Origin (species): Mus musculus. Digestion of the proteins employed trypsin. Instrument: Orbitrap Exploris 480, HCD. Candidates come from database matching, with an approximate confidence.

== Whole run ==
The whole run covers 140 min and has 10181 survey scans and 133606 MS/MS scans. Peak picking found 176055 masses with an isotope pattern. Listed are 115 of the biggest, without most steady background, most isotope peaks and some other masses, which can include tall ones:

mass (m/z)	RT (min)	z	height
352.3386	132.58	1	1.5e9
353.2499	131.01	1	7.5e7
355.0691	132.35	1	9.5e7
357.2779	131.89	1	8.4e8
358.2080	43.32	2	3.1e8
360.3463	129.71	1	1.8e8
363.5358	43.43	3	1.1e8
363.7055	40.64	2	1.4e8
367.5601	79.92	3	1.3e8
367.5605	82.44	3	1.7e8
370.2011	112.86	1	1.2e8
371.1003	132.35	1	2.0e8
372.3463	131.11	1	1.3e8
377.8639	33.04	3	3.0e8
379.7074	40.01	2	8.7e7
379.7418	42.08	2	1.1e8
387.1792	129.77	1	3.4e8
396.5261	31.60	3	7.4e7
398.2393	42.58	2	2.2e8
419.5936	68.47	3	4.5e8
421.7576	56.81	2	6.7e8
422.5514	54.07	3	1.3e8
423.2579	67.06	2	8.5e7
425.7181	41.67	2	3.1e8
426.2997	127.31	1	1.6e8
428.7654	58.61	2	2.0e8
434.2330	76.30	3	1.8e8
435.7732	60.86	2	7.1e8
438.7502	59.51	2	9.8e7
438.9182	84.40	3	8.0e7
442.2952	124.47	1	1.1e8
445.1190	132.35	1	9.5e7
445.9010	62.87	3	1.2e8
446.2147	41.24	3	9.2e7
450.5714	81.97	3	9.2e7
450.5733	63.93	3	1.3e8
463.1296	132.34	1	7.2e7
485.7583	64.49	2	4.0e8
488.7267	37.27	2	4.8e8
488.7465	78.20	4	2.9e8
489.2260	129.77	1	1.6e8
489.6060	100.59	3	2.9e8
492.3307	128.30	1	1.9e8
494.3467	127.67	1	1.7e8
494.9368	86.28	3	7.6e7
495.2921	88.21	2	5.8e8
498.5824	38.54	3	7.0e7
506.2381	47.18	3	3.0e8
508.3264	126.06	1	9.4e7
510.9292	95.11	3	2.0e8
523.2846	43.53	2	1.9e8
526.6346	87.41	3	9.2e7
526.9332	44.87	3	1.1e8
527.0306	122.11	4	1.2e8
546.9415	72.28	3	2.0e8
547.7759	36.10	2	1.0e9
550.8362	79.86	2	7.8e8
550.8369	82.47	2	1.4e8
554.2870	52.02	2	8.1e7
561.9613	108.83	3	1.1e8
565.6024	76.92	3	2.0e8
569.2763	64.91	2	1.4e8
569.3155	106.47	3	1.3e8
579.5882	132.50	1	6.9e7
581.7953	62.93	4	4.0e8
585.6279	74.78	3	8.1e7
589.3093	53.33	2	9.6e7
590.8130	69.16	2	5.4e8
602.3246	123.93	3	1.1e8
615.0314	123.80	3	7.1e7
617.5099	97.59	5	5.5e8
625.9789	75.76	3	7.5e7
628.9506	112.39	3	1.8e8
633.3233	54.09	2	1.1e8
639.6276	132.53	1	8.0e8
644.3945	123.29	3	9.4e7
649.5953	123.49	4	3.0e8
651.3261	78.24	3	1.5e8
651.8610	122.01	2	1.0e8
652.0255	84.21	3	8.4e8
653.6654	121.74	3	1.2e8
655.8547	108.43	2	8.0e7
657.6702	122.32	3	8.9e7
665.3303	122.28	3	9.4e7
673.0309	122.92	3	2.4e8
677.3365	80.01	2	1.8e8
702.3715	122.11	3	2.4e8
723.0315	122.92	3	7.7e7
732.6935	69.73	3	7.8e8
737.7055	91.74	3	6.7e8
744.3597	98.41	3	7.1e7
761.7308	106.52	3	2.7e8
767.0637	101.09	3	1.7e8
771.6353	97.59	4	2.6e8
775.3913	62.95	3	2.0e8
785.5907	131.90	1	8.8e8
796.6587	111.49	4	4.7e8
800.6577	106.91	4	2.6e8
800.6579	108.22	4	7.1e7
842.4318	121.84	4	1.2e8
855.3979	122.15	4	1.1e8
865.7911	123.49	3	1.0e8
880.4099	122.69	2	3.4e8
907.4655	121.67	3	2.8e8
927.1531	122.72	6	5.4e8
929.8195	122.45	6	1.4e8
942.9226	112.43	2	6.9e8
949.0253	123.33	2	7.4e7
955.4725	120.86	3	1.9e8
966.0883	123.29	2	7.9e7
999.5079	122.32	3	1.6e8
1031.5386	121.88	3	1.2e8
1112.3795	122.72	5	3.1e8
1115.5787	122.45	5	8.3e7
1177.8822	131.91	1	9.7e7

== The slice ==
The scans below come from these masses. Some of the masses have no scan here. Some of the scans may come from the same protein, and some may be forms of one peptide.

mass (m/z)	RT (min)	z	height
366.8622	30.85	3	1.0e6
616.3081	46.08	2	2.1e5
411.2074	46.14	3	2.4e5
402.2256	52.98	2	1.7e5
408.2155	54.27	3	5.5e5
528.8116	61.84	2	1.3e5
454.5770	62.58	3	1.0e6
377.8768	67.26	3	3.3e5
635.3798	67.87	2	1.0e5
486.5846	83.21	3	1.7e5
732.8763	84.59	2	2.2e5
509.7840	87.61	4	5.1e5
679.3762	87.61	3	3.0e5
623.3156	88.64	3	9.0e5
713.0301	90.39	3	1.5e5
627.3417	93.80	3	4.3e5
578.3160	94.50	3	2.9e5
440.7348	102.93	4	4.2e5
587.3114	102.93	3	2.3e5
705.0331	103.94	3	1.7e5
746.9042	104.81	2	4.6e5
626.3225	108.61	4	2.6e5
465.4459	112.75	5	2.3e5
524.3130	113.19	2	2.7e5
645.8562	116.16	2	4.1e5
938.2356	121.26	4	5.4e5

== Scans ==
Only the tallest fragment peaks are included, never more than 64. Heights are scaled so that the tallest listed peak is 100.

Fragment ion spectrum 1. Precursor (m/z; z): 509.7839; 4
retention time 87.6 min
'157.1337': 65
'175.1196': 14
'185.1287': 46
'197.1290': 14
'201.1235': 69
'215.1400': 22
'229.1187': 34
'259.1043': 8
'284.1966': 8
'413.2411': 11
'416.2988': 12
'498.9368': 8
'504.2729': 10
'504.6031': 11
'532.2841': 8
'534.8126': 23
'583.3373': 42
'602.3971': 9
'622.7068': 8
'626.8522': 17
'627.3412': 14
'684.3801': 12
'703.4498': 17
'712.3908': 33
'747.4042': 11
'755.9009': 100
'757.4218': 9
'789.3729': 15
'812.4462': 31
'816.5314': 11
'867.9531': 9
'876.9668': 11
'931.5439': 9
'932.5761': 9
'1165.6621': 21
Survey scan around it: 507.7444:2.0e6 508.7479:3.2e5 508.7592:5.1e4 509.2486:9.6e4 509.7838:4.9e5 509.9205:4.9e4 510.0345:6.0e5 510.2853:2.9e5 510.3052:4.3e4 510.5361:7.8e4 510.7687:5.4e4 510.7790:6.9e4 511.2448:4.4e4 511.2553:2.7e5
Sequences that fit:
1) ALVELSGNSPHDITSVLKR: 99%
Protein: GEM-interacting protein (Gmip, Q6PGG2)
Fragment annotation:
| m/z | ion |
|---|---|
| 175.1196 | y1+ |
| 416.2988 | y3+ |
| 602.3971 | y5+ |
| 703.4498 | y6+ |
| 816.5314 | y7+ |
| 931.5439 | y8+ |
| 534.8126 | y9++ |
| 1165.6621 | y10+ |
| 583.3373 | y10++ |
| 626.8522 | y11++ |
| 712.3908 | y13++ |
| 755.9009 | y14++ |
| 504.2729 | y14+++ |
| 812.4462 | y15++ |
| 876.9668 | y16++ |
| 185.1287 | b2+ |
| 284.1966 | b3+ |
| 413.2411 | b4+ |
| 867.9531 | y16-H2O++ |
| 157.1337 | a2+ |
| 197.1290 | internal-IT-H2O |
| 201.1235 | internal-LS |
| 215.1400 | internal-IT |
| 229.1187 | internal-VE |
| 259.1043 | internal-SGN |
| 504.6031 | y14+++ isotope |

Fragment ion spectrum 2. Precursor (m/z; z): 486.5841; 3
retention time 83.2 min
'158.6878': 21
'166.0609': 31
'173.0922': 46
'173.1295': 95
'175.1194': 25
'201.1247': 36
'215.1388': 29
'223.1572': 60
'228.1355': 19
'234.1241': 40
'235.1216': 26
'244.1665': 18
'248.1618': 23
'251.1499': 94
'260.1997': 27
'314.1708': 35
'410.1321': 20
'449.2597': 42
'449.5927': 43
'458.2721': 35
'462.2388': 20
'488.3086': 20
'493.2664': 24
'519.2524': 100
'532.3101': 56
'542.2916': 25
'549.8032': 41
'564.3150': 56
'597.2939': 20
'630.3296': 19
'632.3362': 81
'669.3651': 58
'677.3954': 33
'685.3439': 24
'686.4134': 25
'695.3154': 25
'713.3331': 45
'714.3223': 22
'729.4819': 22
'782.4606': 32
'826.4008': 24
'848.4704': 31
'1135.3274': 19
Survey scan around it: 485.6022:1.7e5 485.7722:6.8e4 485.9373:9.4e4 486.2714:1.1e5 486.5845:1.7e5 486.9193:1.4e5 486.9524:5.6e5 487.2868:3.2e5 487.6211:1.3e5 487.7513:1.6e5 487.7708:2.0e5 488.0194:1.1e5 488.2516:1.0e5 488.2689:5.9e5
Sequences that fit:
1) HPDISYILGTEGR: 99%
Protein: Nuclear pore complex protein Nup107 (Nup107, Q8BH74)
Fragment annotation:
| m/z | ion |
|---|---|
| 175.1194 | y1+ |
| 462.2388 | y4+ |
| 519.2524 | y5+ |
| 632.3362 | y6+ |
| 235.1216 | b2+ |
| 713.3331 | b6+ |
| 826.4008 | b7+ |
| 695.3154 | b6-H2O+ |

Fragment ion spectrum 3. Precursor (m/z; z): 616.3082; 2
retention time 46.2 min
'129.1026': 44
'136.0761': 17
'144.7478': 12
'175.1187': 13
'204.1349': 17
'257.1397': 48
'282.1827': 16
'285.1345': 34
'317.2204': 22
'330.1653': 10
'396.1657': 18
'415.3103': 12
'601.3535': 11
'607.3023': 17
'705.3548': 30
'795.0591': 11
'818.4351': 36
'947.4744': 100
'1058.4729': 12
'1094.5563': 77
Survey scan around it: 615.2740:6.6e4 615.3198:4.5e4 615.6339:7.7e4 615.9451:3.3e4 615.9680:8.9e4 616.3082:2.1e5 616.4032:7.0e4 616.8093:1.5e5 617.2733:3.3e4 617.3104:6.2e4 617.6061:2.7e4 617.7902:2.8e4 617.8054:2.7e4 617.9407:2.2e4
Sequences that fit:
1) HFEITQETAR: 99%
Protein: GEM-interacting protein (Gmip, Q6PGG2)
Fragment annotation:
| m/z | ion |
|---|---|
| 175.1187 | y1+ |
| 705.3548 | y6+ |
| 818.4351 | y7+ |
| 947.4744 | y8+ |
| 1094.5563 | y9+ |
| 285.1345 | b2+ |
| 396.1657 | b3-H2O+ |
| 257.1397 | a2+ |
| 607.3023 | precursor-H2O++ |

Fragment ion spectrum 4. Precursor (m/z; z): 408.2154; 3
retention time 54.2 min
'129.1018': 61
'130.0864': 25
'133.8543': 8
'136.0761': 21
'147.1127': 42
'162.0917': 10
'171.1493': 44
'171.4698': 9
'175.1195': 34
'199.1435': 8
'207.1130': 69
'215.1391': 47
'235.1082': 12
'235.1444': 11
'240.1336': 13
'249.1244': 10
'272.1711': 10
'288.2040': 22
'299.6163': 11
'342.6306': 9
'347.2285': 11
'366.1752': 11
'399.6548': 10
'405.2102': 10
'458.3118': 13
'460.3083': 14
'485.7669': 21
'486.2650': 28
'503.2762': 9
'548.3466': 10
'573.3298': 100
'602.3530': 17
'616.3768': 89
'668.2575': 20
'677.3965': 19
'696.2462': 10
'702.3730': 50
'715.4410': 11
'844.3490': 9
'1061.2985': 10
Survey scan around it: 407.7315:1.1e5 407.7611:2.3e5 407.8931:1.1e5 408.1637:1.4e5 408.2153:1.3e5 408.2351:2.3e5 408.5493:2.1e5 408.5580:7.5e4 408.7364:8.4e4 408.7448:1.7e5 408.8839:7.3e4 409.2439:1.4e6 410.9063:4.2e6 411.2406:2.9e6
Sequences that fit: none found

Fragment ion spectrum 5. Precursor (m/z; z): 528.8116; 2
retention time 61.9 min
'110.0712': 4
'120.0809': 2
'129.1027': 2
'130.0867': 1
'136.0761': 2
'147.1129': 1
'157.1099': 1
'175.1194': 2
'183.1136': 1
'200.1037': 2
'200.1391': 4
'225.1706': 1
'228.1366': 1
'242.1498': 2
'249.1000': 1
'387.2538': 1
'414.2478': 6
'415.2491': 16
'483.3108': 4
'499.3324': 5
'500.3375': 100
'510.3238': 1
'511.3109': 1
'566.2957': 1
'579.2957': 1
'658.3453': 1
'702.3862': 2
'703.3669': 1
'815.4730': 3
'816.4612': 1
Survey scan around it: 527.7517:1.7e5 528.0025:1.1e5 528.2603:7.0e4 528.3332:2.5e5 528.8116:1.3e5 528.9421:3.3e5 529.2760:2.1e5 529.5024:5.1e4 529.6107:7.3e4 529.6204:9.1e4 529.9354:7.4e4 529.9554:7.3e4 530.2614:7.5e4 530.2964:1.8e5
Sequences that fit:
1) LQIATNLQR: 90%
Protein: DNA repair protein RAD50 (Rad50, P70388)
Fragment annotation:
| m/z | ion |
|---|---|
| 175.1194 | y1+ |
| 702.3862 | y6+ |
| 815.4730 | y7+ |
| 242.1498 | b2+ |
| 157.1099 | y1-H2O+ |

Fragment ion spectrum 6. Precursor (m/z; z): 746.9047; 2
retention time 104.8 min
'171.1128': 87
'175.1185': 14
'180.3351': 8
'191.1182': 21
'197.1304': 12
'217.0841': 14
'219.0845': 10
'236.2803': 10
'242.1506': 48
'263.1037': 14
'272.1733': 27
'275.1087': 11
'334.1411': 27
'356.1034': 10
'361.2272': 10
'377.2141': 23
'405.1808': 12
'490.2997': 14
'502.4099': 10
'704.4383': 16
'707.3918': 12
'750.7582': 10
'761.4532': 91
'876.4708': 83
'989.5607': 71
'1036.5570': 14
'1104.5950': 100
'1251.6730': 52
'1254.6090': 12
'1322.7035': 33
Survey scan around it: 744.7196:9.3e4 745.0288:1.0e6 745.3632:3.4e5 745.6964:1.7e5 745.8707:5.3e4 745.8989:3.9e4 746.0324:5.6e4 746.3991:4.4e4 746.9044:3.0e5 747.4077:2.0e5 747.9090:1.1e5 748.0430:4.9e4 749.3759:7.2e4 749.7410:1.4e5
Sequences that fit:
1) VAAFDLDGTLITTR: 99%
Protein: Bifunctional polynucleotide phosphatase/kinase (Pnkp, Q9JLV6)
Fragment annotation:
| m/z | ion |
|---|---|
| 175.1185 | y1+ |
| 377.2141 | y3+ |
| 490.2997 | y4+ |
| 704.4383 | y6+ |
| 761.4532 | y7+ |
| 876.4708 | y8+ |
| 989.5607 | y9+ |
| 1104.5950 | y10+ |
| 1251.6730 | y11+ |
| 1322.7035 | y12+ |
| 171.1128 | b2+ |
| 242.1506 | b3+ |
| 263.1037 | internal-FD |
| 334.1411 | internal-AFD |
| 405.1808 | internal-AAFD |

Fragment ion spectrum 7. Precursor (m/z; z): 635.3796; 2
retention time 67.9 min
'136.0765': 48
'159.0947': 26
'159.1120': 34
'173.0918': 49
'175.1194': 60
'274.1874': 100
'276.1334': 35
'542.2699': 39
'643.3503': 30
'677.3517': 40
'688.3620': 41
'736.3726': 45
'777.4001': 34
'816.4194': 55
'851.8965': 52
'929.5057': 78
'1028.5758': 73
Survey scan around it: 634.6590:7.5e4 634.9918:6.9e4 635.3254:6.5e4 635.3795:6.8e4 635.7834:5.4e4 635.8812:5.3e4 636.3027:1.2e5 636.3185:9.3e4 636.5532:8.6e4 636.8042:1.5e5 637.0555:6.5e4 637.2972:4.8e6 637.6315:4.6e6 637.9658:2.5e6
Sequences that fit:
1) KLVLQGDEVLR: 99%
Protein: GEM-interacting protein (Gmip, Q6PGG2)
Fragment annotation:
| m/z | ion |
|---|---|
| 175.1194 | y1+ |
| 688.3620 | y6+ |
| 816.4194 | y7+ |
| 929.5057 | y8+ |
| 1028.5758 | y9+ |

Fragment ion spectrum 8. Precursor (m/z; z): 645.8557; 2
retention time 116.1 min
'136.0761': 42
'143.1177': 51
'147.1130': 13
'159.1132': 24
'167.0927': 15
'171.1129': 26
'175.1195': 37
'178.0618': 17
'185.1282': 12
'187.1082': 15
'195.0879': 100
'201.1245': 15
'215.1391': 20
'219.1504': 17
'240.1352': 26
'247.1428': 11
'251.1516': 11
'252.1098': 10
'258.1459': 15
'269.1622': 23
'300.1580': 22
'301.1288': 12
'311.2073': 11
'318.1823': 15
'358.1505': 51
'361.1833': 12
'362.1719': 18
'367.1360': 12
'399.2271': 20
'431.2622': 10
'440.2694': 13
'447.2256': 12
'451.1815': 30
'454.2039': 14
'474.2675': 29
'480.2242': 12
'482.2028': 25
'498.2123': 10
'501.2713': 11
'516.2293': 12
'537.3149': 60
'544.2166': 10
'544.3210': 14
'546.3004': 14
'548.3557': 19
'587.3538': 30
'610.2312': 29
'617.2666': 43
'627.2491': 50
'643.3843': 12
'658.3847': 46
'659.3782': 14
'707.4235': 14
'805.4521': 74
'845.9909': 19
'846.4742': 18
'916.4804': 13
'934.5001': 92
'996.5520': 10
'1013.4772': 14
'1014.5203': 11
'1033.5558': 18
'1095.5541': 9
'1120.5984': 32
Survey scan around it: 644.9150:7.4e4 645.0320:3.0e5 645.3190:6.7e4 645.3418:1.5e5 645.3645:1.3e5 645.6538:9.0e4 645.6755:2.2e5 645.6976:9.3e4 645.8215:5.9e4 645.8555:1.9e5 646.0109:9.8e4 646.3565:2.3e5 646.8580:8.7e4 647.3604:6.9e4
Sequences that fit:
1) GLSVEFALLADR: 99%
Protein: Sorting nexin-8 (Snx8, Q8CFD4)
Fragment annotation:
| m/z | ion |
|---|---|
| 175.1195 | y1+ |
| 361.1833 | y3+ |
| 474.2675 | y4+ |
| 587.3538 | y5+ |
| 658.3847 | y6+ |
| 805.4521 | y7+ |
| 934.5001 | y8+ |
| 1033.5558 | y9+ |
| 1120.5984 | y10+ |
| 171.1129 | b2+ |
| 258.1459 | b3+ |
| 916.4804 | y8-H2O+ |
| 240.1352 | b3-H2O+ |
| 143.1177 | a2+ |
| 300.1580 | internal-LAD |
| 447.2256 | internal-VEFA |
Probably co-isolated: DNHLLGTFDLTGIPPAPR, 3+, precursor 645.34. Ions: b3+ 367.1360, b4+ 480.2242, y5+ 537.3149, y7+ 707.4235

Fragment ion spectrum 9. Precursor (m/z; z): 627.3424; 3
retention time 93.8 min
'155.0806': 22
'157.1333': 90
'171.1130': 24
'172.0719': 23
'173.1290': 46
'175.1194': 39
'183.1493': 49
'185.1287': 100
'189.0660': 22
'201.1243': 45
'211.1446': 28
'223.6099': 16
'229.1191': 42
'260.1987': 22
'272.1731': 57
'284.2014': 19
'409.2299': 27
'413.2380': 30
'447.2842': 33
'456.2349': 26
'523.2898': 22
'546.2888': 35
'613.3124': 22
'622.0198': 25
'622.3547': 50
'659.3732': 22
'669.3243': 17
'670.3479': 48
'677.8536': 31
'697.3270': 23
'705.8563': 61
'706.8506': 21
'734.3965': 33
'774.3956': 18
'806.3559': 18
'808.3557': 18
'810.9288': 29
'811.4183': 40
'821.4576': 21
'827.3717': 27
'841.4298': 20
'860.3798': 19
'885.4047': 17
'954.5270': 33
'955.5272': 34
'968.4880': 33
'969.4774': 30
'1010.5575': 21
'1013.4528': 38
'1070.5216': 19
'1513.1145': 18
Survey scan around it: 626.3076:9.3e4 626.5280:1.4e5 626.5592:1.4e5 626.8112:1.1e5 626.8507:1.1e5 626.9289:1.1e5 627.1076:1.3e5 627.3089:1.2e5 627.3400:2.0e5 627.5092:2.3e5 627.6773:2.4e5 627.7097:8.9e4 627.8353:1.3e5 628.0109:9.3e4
Compared with scan 1, the neutral mass is about 156.10 Da lighter. Recurring here: scan 1's b2+, b3+ and b4+. Moved by the same mass, divided by the ion's charge: that scan's y3+ to 260.1987 (y2+ here), y14++ to 677.8536 (y13++ here), y15++ to 734.3965 (y14++ here).
Sequences that fit:
1) ALVELSGNSPHDITSVLK: 90%
Protein: GEM-interacting protein (Gmip, Q6PGG2)
Fragment annotation:
| m/z | ion |
|---|---|
| 260.1987 | y2+ |
| 677.8536 | y13++ |
| 734.3965 | y14++ |
| 185.1287 | b2+ |
| 284.2014 | b3+ |
| 413.2380 | b4+ |
| 968.4880 | b10+ |
| 810.9288 | b16++ |
| 157.1333 | a2+ |

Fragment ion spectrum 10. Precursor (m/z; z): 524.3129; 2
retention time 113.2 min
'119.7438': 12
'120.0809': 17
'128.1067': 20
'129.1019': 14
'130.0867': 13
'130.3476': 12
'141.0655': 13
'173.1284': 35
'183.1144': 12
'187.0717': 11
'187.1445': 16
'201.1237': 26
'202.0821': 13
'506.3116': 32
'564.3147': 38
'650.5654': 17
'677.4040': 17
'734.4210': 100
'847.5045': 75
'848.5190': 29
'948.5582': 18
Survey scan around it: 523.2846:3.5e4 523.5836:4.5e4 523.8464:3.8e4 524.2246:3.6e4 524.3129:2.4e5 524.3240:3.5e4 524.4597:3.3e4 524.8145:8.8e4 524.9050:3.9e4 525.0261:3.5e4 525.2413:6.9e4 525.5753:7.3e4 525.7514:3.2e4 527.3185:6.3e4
Sequences that fit:
1) VTLGLFELR: 99%
Protein: GEM-interacting protein (Gmip, Q6PGG2)
Fragment annotation:
| m/z | ion |
|---|---|
| 564.3147 | y4+ |
| 677.4040 | y5+ |
| 734.4210 | y6+ |
| 847.5045 | y7+ |
| 948.5582 | y8+ |
| 201.1237 | b2+ |
| 183.1144 | b2-H2O+ |
| 173.1284 | a2+ |
| 120.0809 | imm. F |

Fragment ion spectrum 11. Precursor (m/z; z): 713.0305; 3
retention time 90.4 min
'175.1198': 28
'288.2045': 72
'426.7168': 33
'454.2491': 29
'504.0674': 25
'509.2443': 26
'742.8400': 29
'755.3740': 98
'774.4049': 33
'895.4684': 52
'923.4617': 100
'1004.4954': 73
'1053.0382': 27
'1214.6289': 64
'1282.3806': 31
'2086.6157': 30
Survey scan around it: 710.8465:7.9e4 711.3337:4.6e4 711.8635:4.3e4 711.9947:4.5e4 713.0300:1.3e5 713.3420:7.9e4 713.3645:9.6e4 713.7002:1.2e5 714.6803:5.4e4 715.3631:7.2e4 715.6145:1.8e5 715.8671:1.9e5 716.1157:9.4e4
Sequences that fit:
1) RDLSPEGPAPLTEEELDLR: 90%
Protein: GEM-interacting protein (Gmip, Q6PGG2)
Fragment annotation:
| m/z | ion |
|---|---|
| 175.1198 | y1+ |
| 288.2045 | y2+ |
| 774.4049 | y6+ |
| 1004.4954 | y8+ |
| 1214.6289 | y10+ |
| 755.3740 | b7+ |
| 426.7168 | b8++ |
| 923.4617 | b9+ |
| 895.4684 | a9+ |

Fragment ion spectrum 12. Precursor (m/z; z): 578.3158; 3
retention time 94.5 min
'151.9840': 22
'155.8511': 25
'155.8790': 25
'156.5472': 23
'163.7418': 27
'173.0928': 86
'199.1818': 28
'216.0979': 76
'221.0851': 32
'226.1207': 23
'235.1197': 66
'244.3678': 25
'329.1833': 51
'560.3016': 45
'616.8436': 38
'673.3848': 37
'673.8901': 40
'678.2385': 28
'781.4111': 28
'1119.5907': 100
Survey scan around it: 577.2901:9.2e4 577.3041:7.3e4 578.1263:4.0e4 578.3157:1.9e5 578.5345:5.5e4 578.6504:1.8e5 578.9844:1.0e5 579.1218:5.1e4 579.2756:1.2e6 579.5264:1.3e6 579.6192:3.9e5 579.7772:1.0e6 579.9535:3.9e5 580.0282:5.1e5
Sequences that fit:
1) TASQLLSDLTDKEALK: 90%
Protein: DNA repair protein RAD50 (Rad50, P70388)
Fragment annotation:
| m/z | ion |
|---|---|
| 1119.5907 | y10+ |
| 560.3016 | y10++ |
| 616.8436 | y11++ |
| 673.3848 | y12++ |
| 173.0928 | b2+ |
| 329.1833 | internal-SQL |
| 673.8901 | y12++ isotope |

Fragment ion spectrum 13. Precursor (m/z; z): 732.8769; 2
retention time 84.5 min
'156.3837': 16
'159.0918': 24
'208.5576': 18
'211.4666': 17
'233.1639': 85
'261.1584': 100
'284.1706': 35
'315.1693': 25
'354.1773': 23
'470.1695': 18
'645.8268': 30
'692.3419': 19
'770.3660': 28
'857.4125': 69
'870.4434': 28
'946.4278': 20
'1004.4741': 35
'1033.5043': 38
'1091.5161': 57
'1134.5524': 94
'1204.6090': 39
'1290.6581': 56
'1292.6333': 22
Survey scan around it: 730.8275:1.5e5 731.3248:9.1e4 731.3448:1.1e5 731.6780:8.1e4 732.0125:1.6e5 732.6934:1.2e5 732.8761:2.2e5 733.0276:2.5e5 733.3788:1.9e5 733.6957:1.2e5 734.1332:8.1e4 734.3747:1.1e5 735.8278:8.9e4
Sequences that fit:
1) LFLSFSGSDVQHK: 99%
Protein: Sorting nexin-8 (Snx8, Q8CFD4)
Fragment annotation:
| m/z | ion |
|---|---|
| 284.1706 | y2+ |
| 770.3660 | y7+ |
| 857.4125 | y8+ |
| 1004.4741 | y9+ |
| 1091.5161 | y10+ |
| 1204.6090 | y11+ |
| 261.1584 | b2+ |
| 233.1639 | a2+ |

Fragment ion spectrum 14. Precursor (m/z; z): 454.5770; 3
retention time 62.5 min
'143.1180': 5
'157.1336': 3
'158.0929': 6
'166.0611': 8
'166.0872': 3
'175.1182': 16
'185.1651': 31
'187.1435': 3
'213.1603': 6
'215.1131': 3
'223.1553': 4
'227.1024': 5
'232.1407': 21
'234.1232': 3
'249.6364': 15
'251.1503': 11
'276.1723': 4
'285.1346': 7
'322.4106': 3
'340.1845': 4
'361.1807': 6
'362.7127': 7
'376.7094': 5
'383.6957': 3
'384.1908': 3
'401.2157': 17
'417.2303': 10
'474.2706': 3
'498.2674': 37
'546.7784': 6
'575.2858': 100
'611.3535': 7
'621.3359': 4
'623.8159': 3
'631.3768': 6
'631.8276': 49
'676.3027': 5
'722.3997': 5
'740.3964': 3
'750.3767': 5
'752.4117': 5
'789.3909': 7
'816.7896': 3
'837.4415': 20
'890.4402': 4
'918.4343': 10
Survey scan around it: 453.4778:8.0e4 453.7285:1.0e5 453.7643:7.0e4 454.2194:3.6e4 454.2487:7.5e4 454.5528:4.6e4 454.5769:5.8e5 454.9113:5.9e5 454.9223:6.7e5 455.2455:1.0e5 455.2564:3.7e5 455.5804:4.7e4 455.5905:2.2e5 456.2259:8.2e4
Sequences that fit:
1) VLGADREFIEGR: 99%
Protein: Sorting nexin-8 (Snx8, Q8CFD4)
Fragment annotation:
| m/z | ion |
|---|---|
| 175.1182 | y1+ |
| 232.1407 | y2+ |
| 361.1807 | y3+ |
| 474.2706 | y4+ |
| 621.3359 | y5+ |
| 750.3767 | y6+ |
| 546.7784 | y9++ |
| 575.2858 | y10++ |
| 631.8276 | y11++ |
| 213.1603 | b2+ |
| 158.0929 | y1-NH3+ |
| 215.1131 | y2-NH3+ |
| 185.1651 | a2+ |
Probably co-isolated: IHFKPELPPER, 3+, precursor 454.92. Ions: b2+ 251.1503, y3+ 401.2157, y4+ 498.2674, y5+ 611.3535, y6+ 740.3964, b6+ 752.4117, y7+ 837.4415

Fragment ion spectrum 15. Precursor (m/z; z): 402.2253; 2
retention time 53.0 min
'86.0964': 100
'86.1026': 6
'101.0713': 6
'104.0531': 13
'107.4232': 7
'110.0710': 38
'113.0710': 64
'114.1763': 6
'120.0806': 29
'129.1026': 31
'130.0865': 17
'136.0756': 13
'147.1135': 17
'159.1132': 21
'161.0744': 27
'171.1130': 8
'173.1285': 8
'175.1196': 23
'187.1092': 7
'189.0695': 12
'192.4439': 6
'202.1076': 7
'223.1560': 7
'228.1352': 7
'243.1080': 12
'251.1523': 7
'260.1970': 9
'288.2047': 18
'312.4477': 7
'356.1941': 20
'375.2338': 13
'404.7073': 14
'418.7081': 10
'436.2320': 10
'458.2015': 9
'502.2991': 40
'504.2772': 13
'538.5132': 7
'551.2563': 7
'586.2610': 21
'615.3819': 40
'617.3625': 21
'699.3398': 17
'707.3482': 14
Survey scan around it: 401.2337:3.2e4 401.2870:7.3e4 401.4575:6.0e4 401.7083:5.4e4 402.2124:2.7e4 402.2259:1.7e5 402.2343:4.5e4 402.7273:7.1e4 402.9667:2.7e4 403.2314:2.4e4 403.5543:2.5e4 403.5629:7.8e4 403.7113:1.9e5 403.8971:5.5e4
Sequences that fit:
1) GMLGNAIK: 70%
Protein: Phospholipid hydroperoxide glutathione peroxidase GPX4 (Gpx4, O70325), if the peptide is right
Fragment annotation:
| m/z | ion |
|---|---|
| 147.1135 | y1+ |
| 260.1970 | y2+ |
| 502.2991 | y5+ |
| 615.3819 | y6+ |
| 189.0695 | b2+ |
| 129.1026 | y1-H2O+ |
| 130.0865 | y1-NH3+ |
| 161.0744 | a2+ |
| 243.1080 | internal-GNA |
| 356.1941 | internal-LGNA |
| 86.0964 | imm. L/I |
| 104.0531 | imm. M |

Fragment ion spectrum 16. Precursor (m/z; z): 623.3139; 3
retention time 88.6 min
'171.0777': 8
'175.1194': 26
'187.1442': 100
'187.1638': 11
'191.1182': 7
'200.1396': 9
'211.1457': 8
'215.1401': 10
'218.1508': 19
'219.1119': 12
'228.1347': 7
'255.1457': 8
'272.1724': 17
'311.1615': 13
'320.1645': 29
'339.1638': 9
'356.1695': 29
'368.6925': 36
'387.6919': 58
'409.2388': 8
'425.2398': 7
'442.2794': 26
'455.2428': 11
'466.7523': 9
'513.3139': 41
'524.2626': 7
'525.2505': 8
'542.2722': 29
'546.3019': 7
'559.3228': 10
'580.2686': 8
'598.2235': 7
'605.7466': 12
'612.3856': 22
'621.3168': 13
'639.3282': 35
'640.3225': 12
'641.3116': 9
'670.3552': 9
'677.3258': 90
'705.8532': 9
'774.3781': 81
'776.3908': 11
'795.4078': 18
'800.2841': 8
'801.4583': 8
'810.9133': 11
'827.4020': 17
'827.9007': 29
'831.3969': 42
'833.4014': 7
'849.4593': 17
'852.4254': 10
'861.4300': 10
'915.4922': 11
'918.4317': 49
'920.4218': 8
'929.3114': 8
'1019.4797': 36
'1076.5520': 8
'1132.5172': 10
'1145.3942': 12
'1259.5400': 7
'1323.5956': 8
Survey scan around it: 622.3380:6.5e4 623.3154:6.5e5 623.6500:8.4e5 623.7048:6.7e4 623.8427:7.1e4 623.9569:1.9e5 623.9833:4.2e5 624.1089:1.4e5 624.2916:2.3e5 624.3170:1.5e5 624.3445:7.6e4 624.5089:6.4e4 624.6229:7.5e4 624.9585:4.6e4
Sequences that fit:
1) AFHVSPPLTSGPPEFER: 99%
Protein: Leukotriene C4 synthase (Ltc4s, Q60860)
Fragment annotation:
| m/z | ion |
|---|---|
| 175.1194 | y1+ |
| 580.2686 | y4+ |
| 677.3258 | y5+ |
| 339.1638 | y5++ |
| 774.3781 | y6+ |
| 387.6919 | y6++ |
| 831.3969 | y7+ |
| 918.4317 | y8+ |
| 1019.4797 | y9+ |
| 219.1119 | b2+ |
| 356.1695 | b3+ |
| 455.2428 | b4+ |
| 542.2722 | b5+ |
| 639.3282 | b6+ |
| 320.1645 | b6++ |
| 368.6925 | b7++ |
| 849.4593 | b8+ |
| 425.2398 | b8++ |
| 524.2626 | b5-H2O+ |
| 621.3168 | b6-H2O+ |
| 311.1615 | b6-H2O++ |
| 466.7523 | b9-H2O++ |
| 1076.5520 | b11-H2O+ |
| 191.1182 | a2+ |
| 187.1442 | internal-LT-CO |
| 211.1457 | internal-PL |
| 215.1401 | internal-LT |

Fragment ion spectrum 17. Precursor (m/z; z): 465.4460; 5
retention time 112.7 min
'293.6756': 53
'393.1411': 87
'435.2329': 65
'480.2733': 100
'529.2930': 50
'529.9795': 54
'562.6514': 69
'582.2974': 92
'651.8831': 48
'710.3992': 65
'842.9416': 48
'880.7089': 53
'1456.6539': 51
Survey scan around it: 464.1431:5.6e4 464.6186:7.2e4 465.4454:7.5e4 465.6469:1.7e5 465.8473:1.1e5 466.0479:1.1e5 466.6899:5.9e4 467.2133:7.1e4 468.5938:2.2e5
Sequences that fit:
1) YNDFVVFHEVLLHKFPYR: 90%
Protein: Sorting nexin-8 (Snx8, Q8CFD4)
Fragment annotation:
| m/z | ion |
|---|---|
| 435.2329 | y3+ |
| 582.2974 | y4+ |
| 710.3992 | y5+ |
| 480.2733 | y11+++ |
| 529.2930 | y12+++ |
| 393.1411 | b3+ |

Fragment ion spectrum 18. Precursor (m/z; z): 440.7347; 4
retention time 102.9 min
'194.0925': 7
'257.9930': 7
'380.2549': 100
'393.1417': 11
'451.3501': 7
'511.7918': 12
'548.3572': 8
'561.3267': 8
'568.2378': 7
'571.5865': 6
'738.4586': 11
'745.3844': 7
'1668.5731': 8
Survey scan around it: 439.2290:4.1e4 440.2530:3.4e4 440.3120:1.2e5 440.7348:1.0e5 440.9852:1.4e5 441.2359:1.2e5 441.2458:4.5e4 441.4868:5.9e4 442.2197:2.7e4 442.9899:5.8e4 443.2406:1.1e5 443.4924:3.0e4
Sequences that fit:
1) YNDFVVFHEVLLHK: 90%
Protein: Sorting nexin-8 (Snx8, Q8CFD4)
Fragment annotation:
| m/z | ion |
|---|---|
| 738.4586 | y6+ |
| 511.7918 | y8++ |
| 561.3267 | y9++ |
| 393.1417 | b3+ |

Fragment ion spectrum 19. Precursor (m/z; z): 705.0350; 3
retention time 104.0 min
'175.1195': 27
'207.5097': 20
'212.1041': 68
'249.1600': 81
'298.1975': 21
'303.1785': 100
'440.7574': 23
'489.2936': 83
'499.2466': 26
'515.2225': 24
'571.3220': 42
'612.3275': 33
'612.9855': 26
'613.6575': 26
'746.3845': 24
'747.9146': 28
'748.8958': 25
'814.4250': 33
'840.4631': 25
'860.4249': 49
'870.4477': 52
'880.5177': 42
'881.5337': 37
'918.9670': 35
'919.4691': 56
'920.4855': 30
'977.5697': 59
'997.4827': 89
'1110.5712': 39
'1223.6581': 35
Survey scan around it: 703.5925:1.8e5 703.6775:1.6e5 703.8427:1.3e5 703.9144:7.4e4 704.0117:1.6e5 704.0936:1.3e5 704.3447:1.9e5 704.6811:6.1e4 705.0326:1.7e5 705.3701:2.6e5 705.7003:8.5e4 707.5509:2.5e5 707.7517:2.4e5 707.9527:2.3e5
Sequences that fit:
1) LYPNMTAVLLHNSQLDQR: 99%
Protein: Polyribonucleotide nucleotidyltransferase 1, mitochondrial (Pnpt1, Q8K1R3)
Fragment annotation:
| m/z | ion |
|---|---|
| 175.1195 | y1+ |
| 303.1785 | y2+ |
| 746.3845 | y6+ |
| 860.4249 | y7+ |
| 997.4827 | y8+ |
| 499.2466 | y8++ |
| 1110.5712 | y9+ |
| 1223.6581 | y10+ |
| 612.3275 | y10++ |
| 747.9146 | y13++ |
| 870.4477 | y15++ |
| 918.9670 | y16++ |
| 612.9855 | y16+++ |
| 249.1600 | a2+ |
| 212.1041 | internal-PN |
| 919.4691 | y16++ isotope |

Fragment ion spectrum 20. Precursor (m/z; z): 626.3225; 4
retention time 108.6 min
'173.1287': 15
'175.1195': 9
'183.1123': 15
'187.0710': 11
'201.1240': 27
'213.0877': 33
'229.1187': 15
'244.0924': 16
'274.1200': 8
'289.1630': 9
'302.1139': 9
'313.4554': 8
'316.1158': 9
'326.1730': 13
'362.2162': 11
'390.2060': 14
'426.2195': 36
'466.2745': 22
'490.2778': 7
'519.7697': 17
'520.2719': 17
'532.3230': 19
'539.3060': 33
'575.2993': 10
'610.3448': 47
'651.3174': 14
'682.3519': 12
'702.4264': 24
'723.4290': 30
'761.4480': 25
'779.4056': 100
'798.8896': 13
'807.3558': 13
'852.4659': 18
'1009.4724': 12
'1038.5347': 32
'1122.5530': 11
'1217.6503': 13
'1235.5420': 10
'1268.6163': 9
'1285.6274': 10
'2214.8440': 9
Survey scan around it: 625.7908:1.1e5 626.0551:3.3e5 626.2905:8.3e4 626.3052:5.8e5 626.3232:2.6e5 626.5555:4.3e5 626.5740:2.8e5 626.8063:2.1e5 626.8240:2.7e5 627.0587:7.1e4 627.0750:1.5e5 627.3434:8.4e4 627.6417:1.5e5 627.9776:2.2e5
Sequences that fit:
1) LGTDPTHVMGLYPDLLPTDYRK: 90%
Protein: Vam6/Vps39-like protein (Vps39, Q8R5L3)
Fragment annotation:
| m/z | ion |
|---|---|
| 466.2745 | y3+ |
| 682.3519 | y5+ |
| 779.4056 | y6+ |
| 390.2060 | y6++ |
| 1217.6503 | y10+ |
| 1009.4724 | b10+ |
| 1122.5530 | b11+ |
| 1285.6274 | b12+ |
| 326.1730 | internal-PDL |

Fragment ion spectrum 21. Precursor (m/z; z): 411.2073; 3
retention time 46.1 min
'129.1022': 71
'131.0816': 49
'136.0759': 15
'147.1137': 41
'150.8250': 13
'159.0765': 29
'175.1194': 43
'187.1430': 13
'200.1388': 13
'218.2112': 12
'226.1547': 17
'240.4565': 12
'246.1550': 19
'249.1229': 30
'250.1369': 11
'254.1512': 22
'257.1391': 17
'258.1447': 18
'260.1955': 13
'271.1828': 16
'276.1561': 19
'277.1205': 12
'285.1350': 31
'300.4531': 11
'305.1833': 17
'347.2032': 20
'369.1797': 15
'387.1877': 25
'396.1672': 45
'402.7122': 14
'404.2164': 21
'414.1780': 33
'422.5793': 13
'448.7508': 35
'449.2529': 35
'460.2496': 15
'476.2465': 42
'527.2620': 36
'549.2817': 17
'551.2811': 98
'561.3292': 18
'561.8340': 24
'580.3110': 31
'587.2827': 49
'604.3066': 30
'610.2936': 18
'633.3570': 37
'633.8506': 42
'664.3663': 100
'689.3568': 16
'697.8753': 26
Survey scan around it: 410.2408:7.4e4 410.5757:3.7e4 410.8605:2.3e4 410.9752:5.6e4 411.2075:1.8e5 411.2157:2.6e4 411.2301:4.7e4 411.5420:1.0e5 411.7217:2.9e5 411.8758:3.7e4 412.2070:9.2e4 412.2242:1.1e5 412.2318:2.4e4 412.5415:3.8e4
Sequences that fit:
1) HFEITQETAR: 99%
Protein: GEM-interacting protein (Gmip, Q6PGG2)
Fragment annotation:
| m/z | ion |
|---|---|
| 175.1194 | y1+ |
| 246.1550 | y2+ |
| 347.2032 | y3+ |
| 476.2465 | y4+ |
| 604.3066 | y5+ |
| 285.1350 | b2+ |
| 414.1780 | b3+ |
| 527.2620 | b4+ |
| 587.2827 | y5-NH3+ |
| 396.1672 | b3-H2O+ |
| 610.2936 | b5-H2O+ |
| 257.1391 | a2+ |

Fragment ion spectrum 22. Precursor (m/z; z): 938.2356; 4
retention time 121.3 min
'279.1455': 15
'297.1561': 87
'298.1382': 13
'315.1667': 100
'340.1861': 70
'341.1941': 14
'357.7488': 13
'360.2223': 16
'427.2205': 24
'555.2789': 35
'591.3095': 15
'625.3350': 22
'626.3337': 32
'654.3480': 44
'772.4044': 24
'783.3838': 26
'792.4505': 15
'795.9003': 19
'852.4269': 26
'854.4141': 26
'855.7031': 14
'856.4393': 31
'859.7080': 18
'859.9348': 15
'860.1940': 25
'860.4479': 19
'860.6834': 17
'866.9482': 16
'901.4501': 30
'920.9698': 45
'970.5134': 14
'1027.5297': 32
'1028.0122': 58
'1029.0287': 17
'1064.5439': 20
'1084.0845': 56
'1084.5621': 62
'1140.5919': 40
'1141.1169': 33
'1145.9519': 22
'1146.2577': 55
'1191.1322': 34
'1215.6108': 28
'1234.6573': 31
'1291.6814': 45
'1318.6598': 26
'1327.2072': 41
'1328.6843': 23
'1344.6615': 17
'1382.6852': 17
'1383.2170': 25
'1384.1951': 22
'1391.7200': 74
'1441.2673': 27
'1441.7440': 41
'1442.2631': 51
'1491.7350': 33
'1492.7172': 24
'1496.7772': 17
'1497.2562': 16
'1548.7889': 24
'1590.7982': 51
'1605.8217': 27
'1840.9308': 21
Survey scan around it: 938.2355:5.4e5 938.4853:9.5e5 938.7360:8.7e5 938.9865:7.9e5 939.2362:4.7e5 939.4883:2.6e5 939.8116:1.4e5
Sequences that fit:
1) NSLPELSQVEANSTLLNVHIVFEGEKEFHQNVK: 99%
Protein: Cysteine and histidine-rich domain-containing protein 1 (Chordc1, Q9D1P4)
Fragment annotation:
| m/z | ion |
|---|---|
| 360.2223 | y3+ |
| 625.3350 | y5+ |
| 772.4044 | y6+ |
| 901.4501 | y7+ |
| 1215.6108 | y10+ |
| 1344.6615 | y11+ |
| 1491.7350 | y12+ |
| 1590.7982 | y13+ |
| 795.9003 | y13++ |
| 852.4269 | y14++ |
| 1840.9308 | y15+ |
| 920.9698 | y15++ |
| 970.5134 | y16++ |
| 1027.5297 | y17++ |
| 1084.0845 | y18++ |
| 1140.5919 | y19++ |
| 1191.1322 | y20++ |
| 1234.6573 | y21++ |
| 1291.6814 | y22++ |
| 1327.2072 | y23++ |
| 1391.7200 | y24++ |
| 1441.2673 | y25++ |
| 1548.7889 | y27++ |
| 315.1667 | b3+ |
| 654.3480 | b6+ |
| 1318.6598 | y23-NH3++ |
| 1382.6852 | y24-H2O++ |
| 1383.2170 | y24-NH3++ |
| 1496.7772 | y26-NH3++ |
| 297.1561 | b3-H2O+ |
| 298.1382 | b3-NH3+ |
| 340.1861 | internal-LPE |
| 427.2205 | internal-SLPE |
| 555.2789 | internal-PELSQ |

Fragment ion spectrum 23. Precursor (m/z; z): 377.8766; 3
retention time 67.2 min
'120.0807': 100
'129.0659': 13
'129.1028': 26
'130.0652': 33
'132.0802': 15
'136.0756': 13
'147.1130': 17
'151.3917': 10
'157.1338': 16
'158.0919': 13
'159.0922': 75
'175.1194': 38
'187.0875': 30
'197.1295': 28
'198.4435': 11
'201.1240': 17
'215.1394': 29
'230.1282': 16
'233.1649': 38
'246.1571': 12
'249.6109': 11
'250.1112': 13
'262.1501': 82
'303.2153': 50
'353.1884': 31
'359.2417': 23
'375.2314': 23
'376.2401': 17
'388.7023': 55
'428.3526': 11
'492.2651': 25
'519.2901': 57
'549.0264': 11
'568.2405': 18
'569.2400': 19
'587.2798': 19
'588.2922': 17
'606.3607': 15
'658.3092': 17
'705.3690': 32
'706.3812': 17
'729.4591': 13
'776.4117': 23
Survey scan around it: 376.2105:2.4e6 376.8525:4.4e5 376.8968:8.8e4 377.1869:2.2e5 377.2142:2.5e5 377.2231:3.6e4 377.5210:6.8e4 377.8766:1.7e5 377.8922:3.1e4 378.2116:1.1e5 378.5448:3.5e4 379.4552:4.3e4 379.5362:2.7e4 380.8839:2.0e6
Sequences that fit:
1) ELLAWTDKR: 99%
Protein: GEM-interacting protein (Gmip, Q6PGG2)
Fragment annotation:
| m/z | ion |
|---|---|
| 175.1194 | y1+ |
| 303.2153 | y2+ |
| 519.2901 | y4+ |
| 705.3690 | y5+ |
| 353.1884 | y5++ |
| 776.4117 | y6+ |
| 158.0919 | y1-NH3+ |
| 215.1394 | a2+ |
| 159.0922 | imm. W |

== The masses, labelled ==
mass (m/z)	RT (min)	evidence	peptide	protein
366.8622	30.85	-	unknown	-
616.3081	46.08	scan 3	HFEITQETAR	Gmip
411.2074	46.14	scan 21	HFEITQETAR	Gmip
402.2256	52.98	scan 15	GMLGNAIK (uncertain)	Gpx4, if the peptide is right
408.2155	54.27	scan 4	unknown	-
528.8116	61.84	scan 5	LQIATNLQR	Rad50
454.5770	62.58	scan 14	VLGADREFIEGR	Snx8
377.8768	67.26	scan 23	ELLAWTDKR	Gmip
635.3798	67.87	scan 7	KLVLQGDEVLR	Gmip
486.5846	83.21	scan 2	HPDISYILGTEGR	Nup107
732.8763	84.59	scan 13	LFLSFSGSDVQHK	Snx8
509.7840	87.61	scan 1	ALVELSGNSPHDITSVLKR	Gmip
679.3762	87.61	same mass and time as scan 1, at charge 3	ALVELSGNSPHDITSVLKR	Gmip
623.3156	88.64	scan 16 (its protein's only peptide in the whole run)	AFHVSPPLTSGPPEFER	Ltc4s (rests on one peptide)
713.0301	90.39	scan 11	RDLSPEGPAPLTEEELDLR	Gmip
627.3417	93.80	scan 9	ALVELSGNSPHDITSVLK	Gmip
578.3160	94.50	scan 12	TASQLLSDLTDKEALK	Rad50
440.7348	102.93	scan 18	YNDFVVFHEVLLHK	Snx8
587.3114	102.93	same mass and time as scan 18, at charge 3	YNDFVVFHEVLLHK	Snx8
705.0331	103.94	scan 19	LYPNMTAVLLHNSQLDQR	Pnpt1
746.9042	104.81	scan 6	VAAFDLDGTLITTR	Pnkp
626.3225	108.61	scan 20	LGTDPTHVMGLYPDLLPTDYRK	Vps39
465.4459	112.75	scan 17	YNDFVVFHEVLLHKFPYR	Snx8
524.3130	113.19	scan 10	VTLGLFELR	Gmip
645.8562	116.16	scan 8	GLSVEFALLADR	Snx8
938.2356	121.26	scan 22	NSLPELSQVEANSTLLNVHIVFEGEKEFHQNVK	Chordc1

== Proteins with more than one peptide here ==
- Scans 1, 3, 7, 9, 10, 11, 21 and 23: 7 peptides of GEM-interacting protein (Gmip, Q6PGG2). These scans cover residues 72-90, 114-122, 302-312, 314-322, 606-624 and 934-943 of its 971 residues.
- Scans 5 and 12: 2 peptides of DNA repair protein RAD50 (Rad50, P70388). These scans cover residues 410-425 and 875-883 of its 1312 residues.
- Scans 8, 13, 14, 17 and 18: 5 peptides of Sorting nexin-8 (Snx8, Q8CFD4). These scans cover residues 105-122, 132-143, 168-180 and 285-296 of its 459 residues.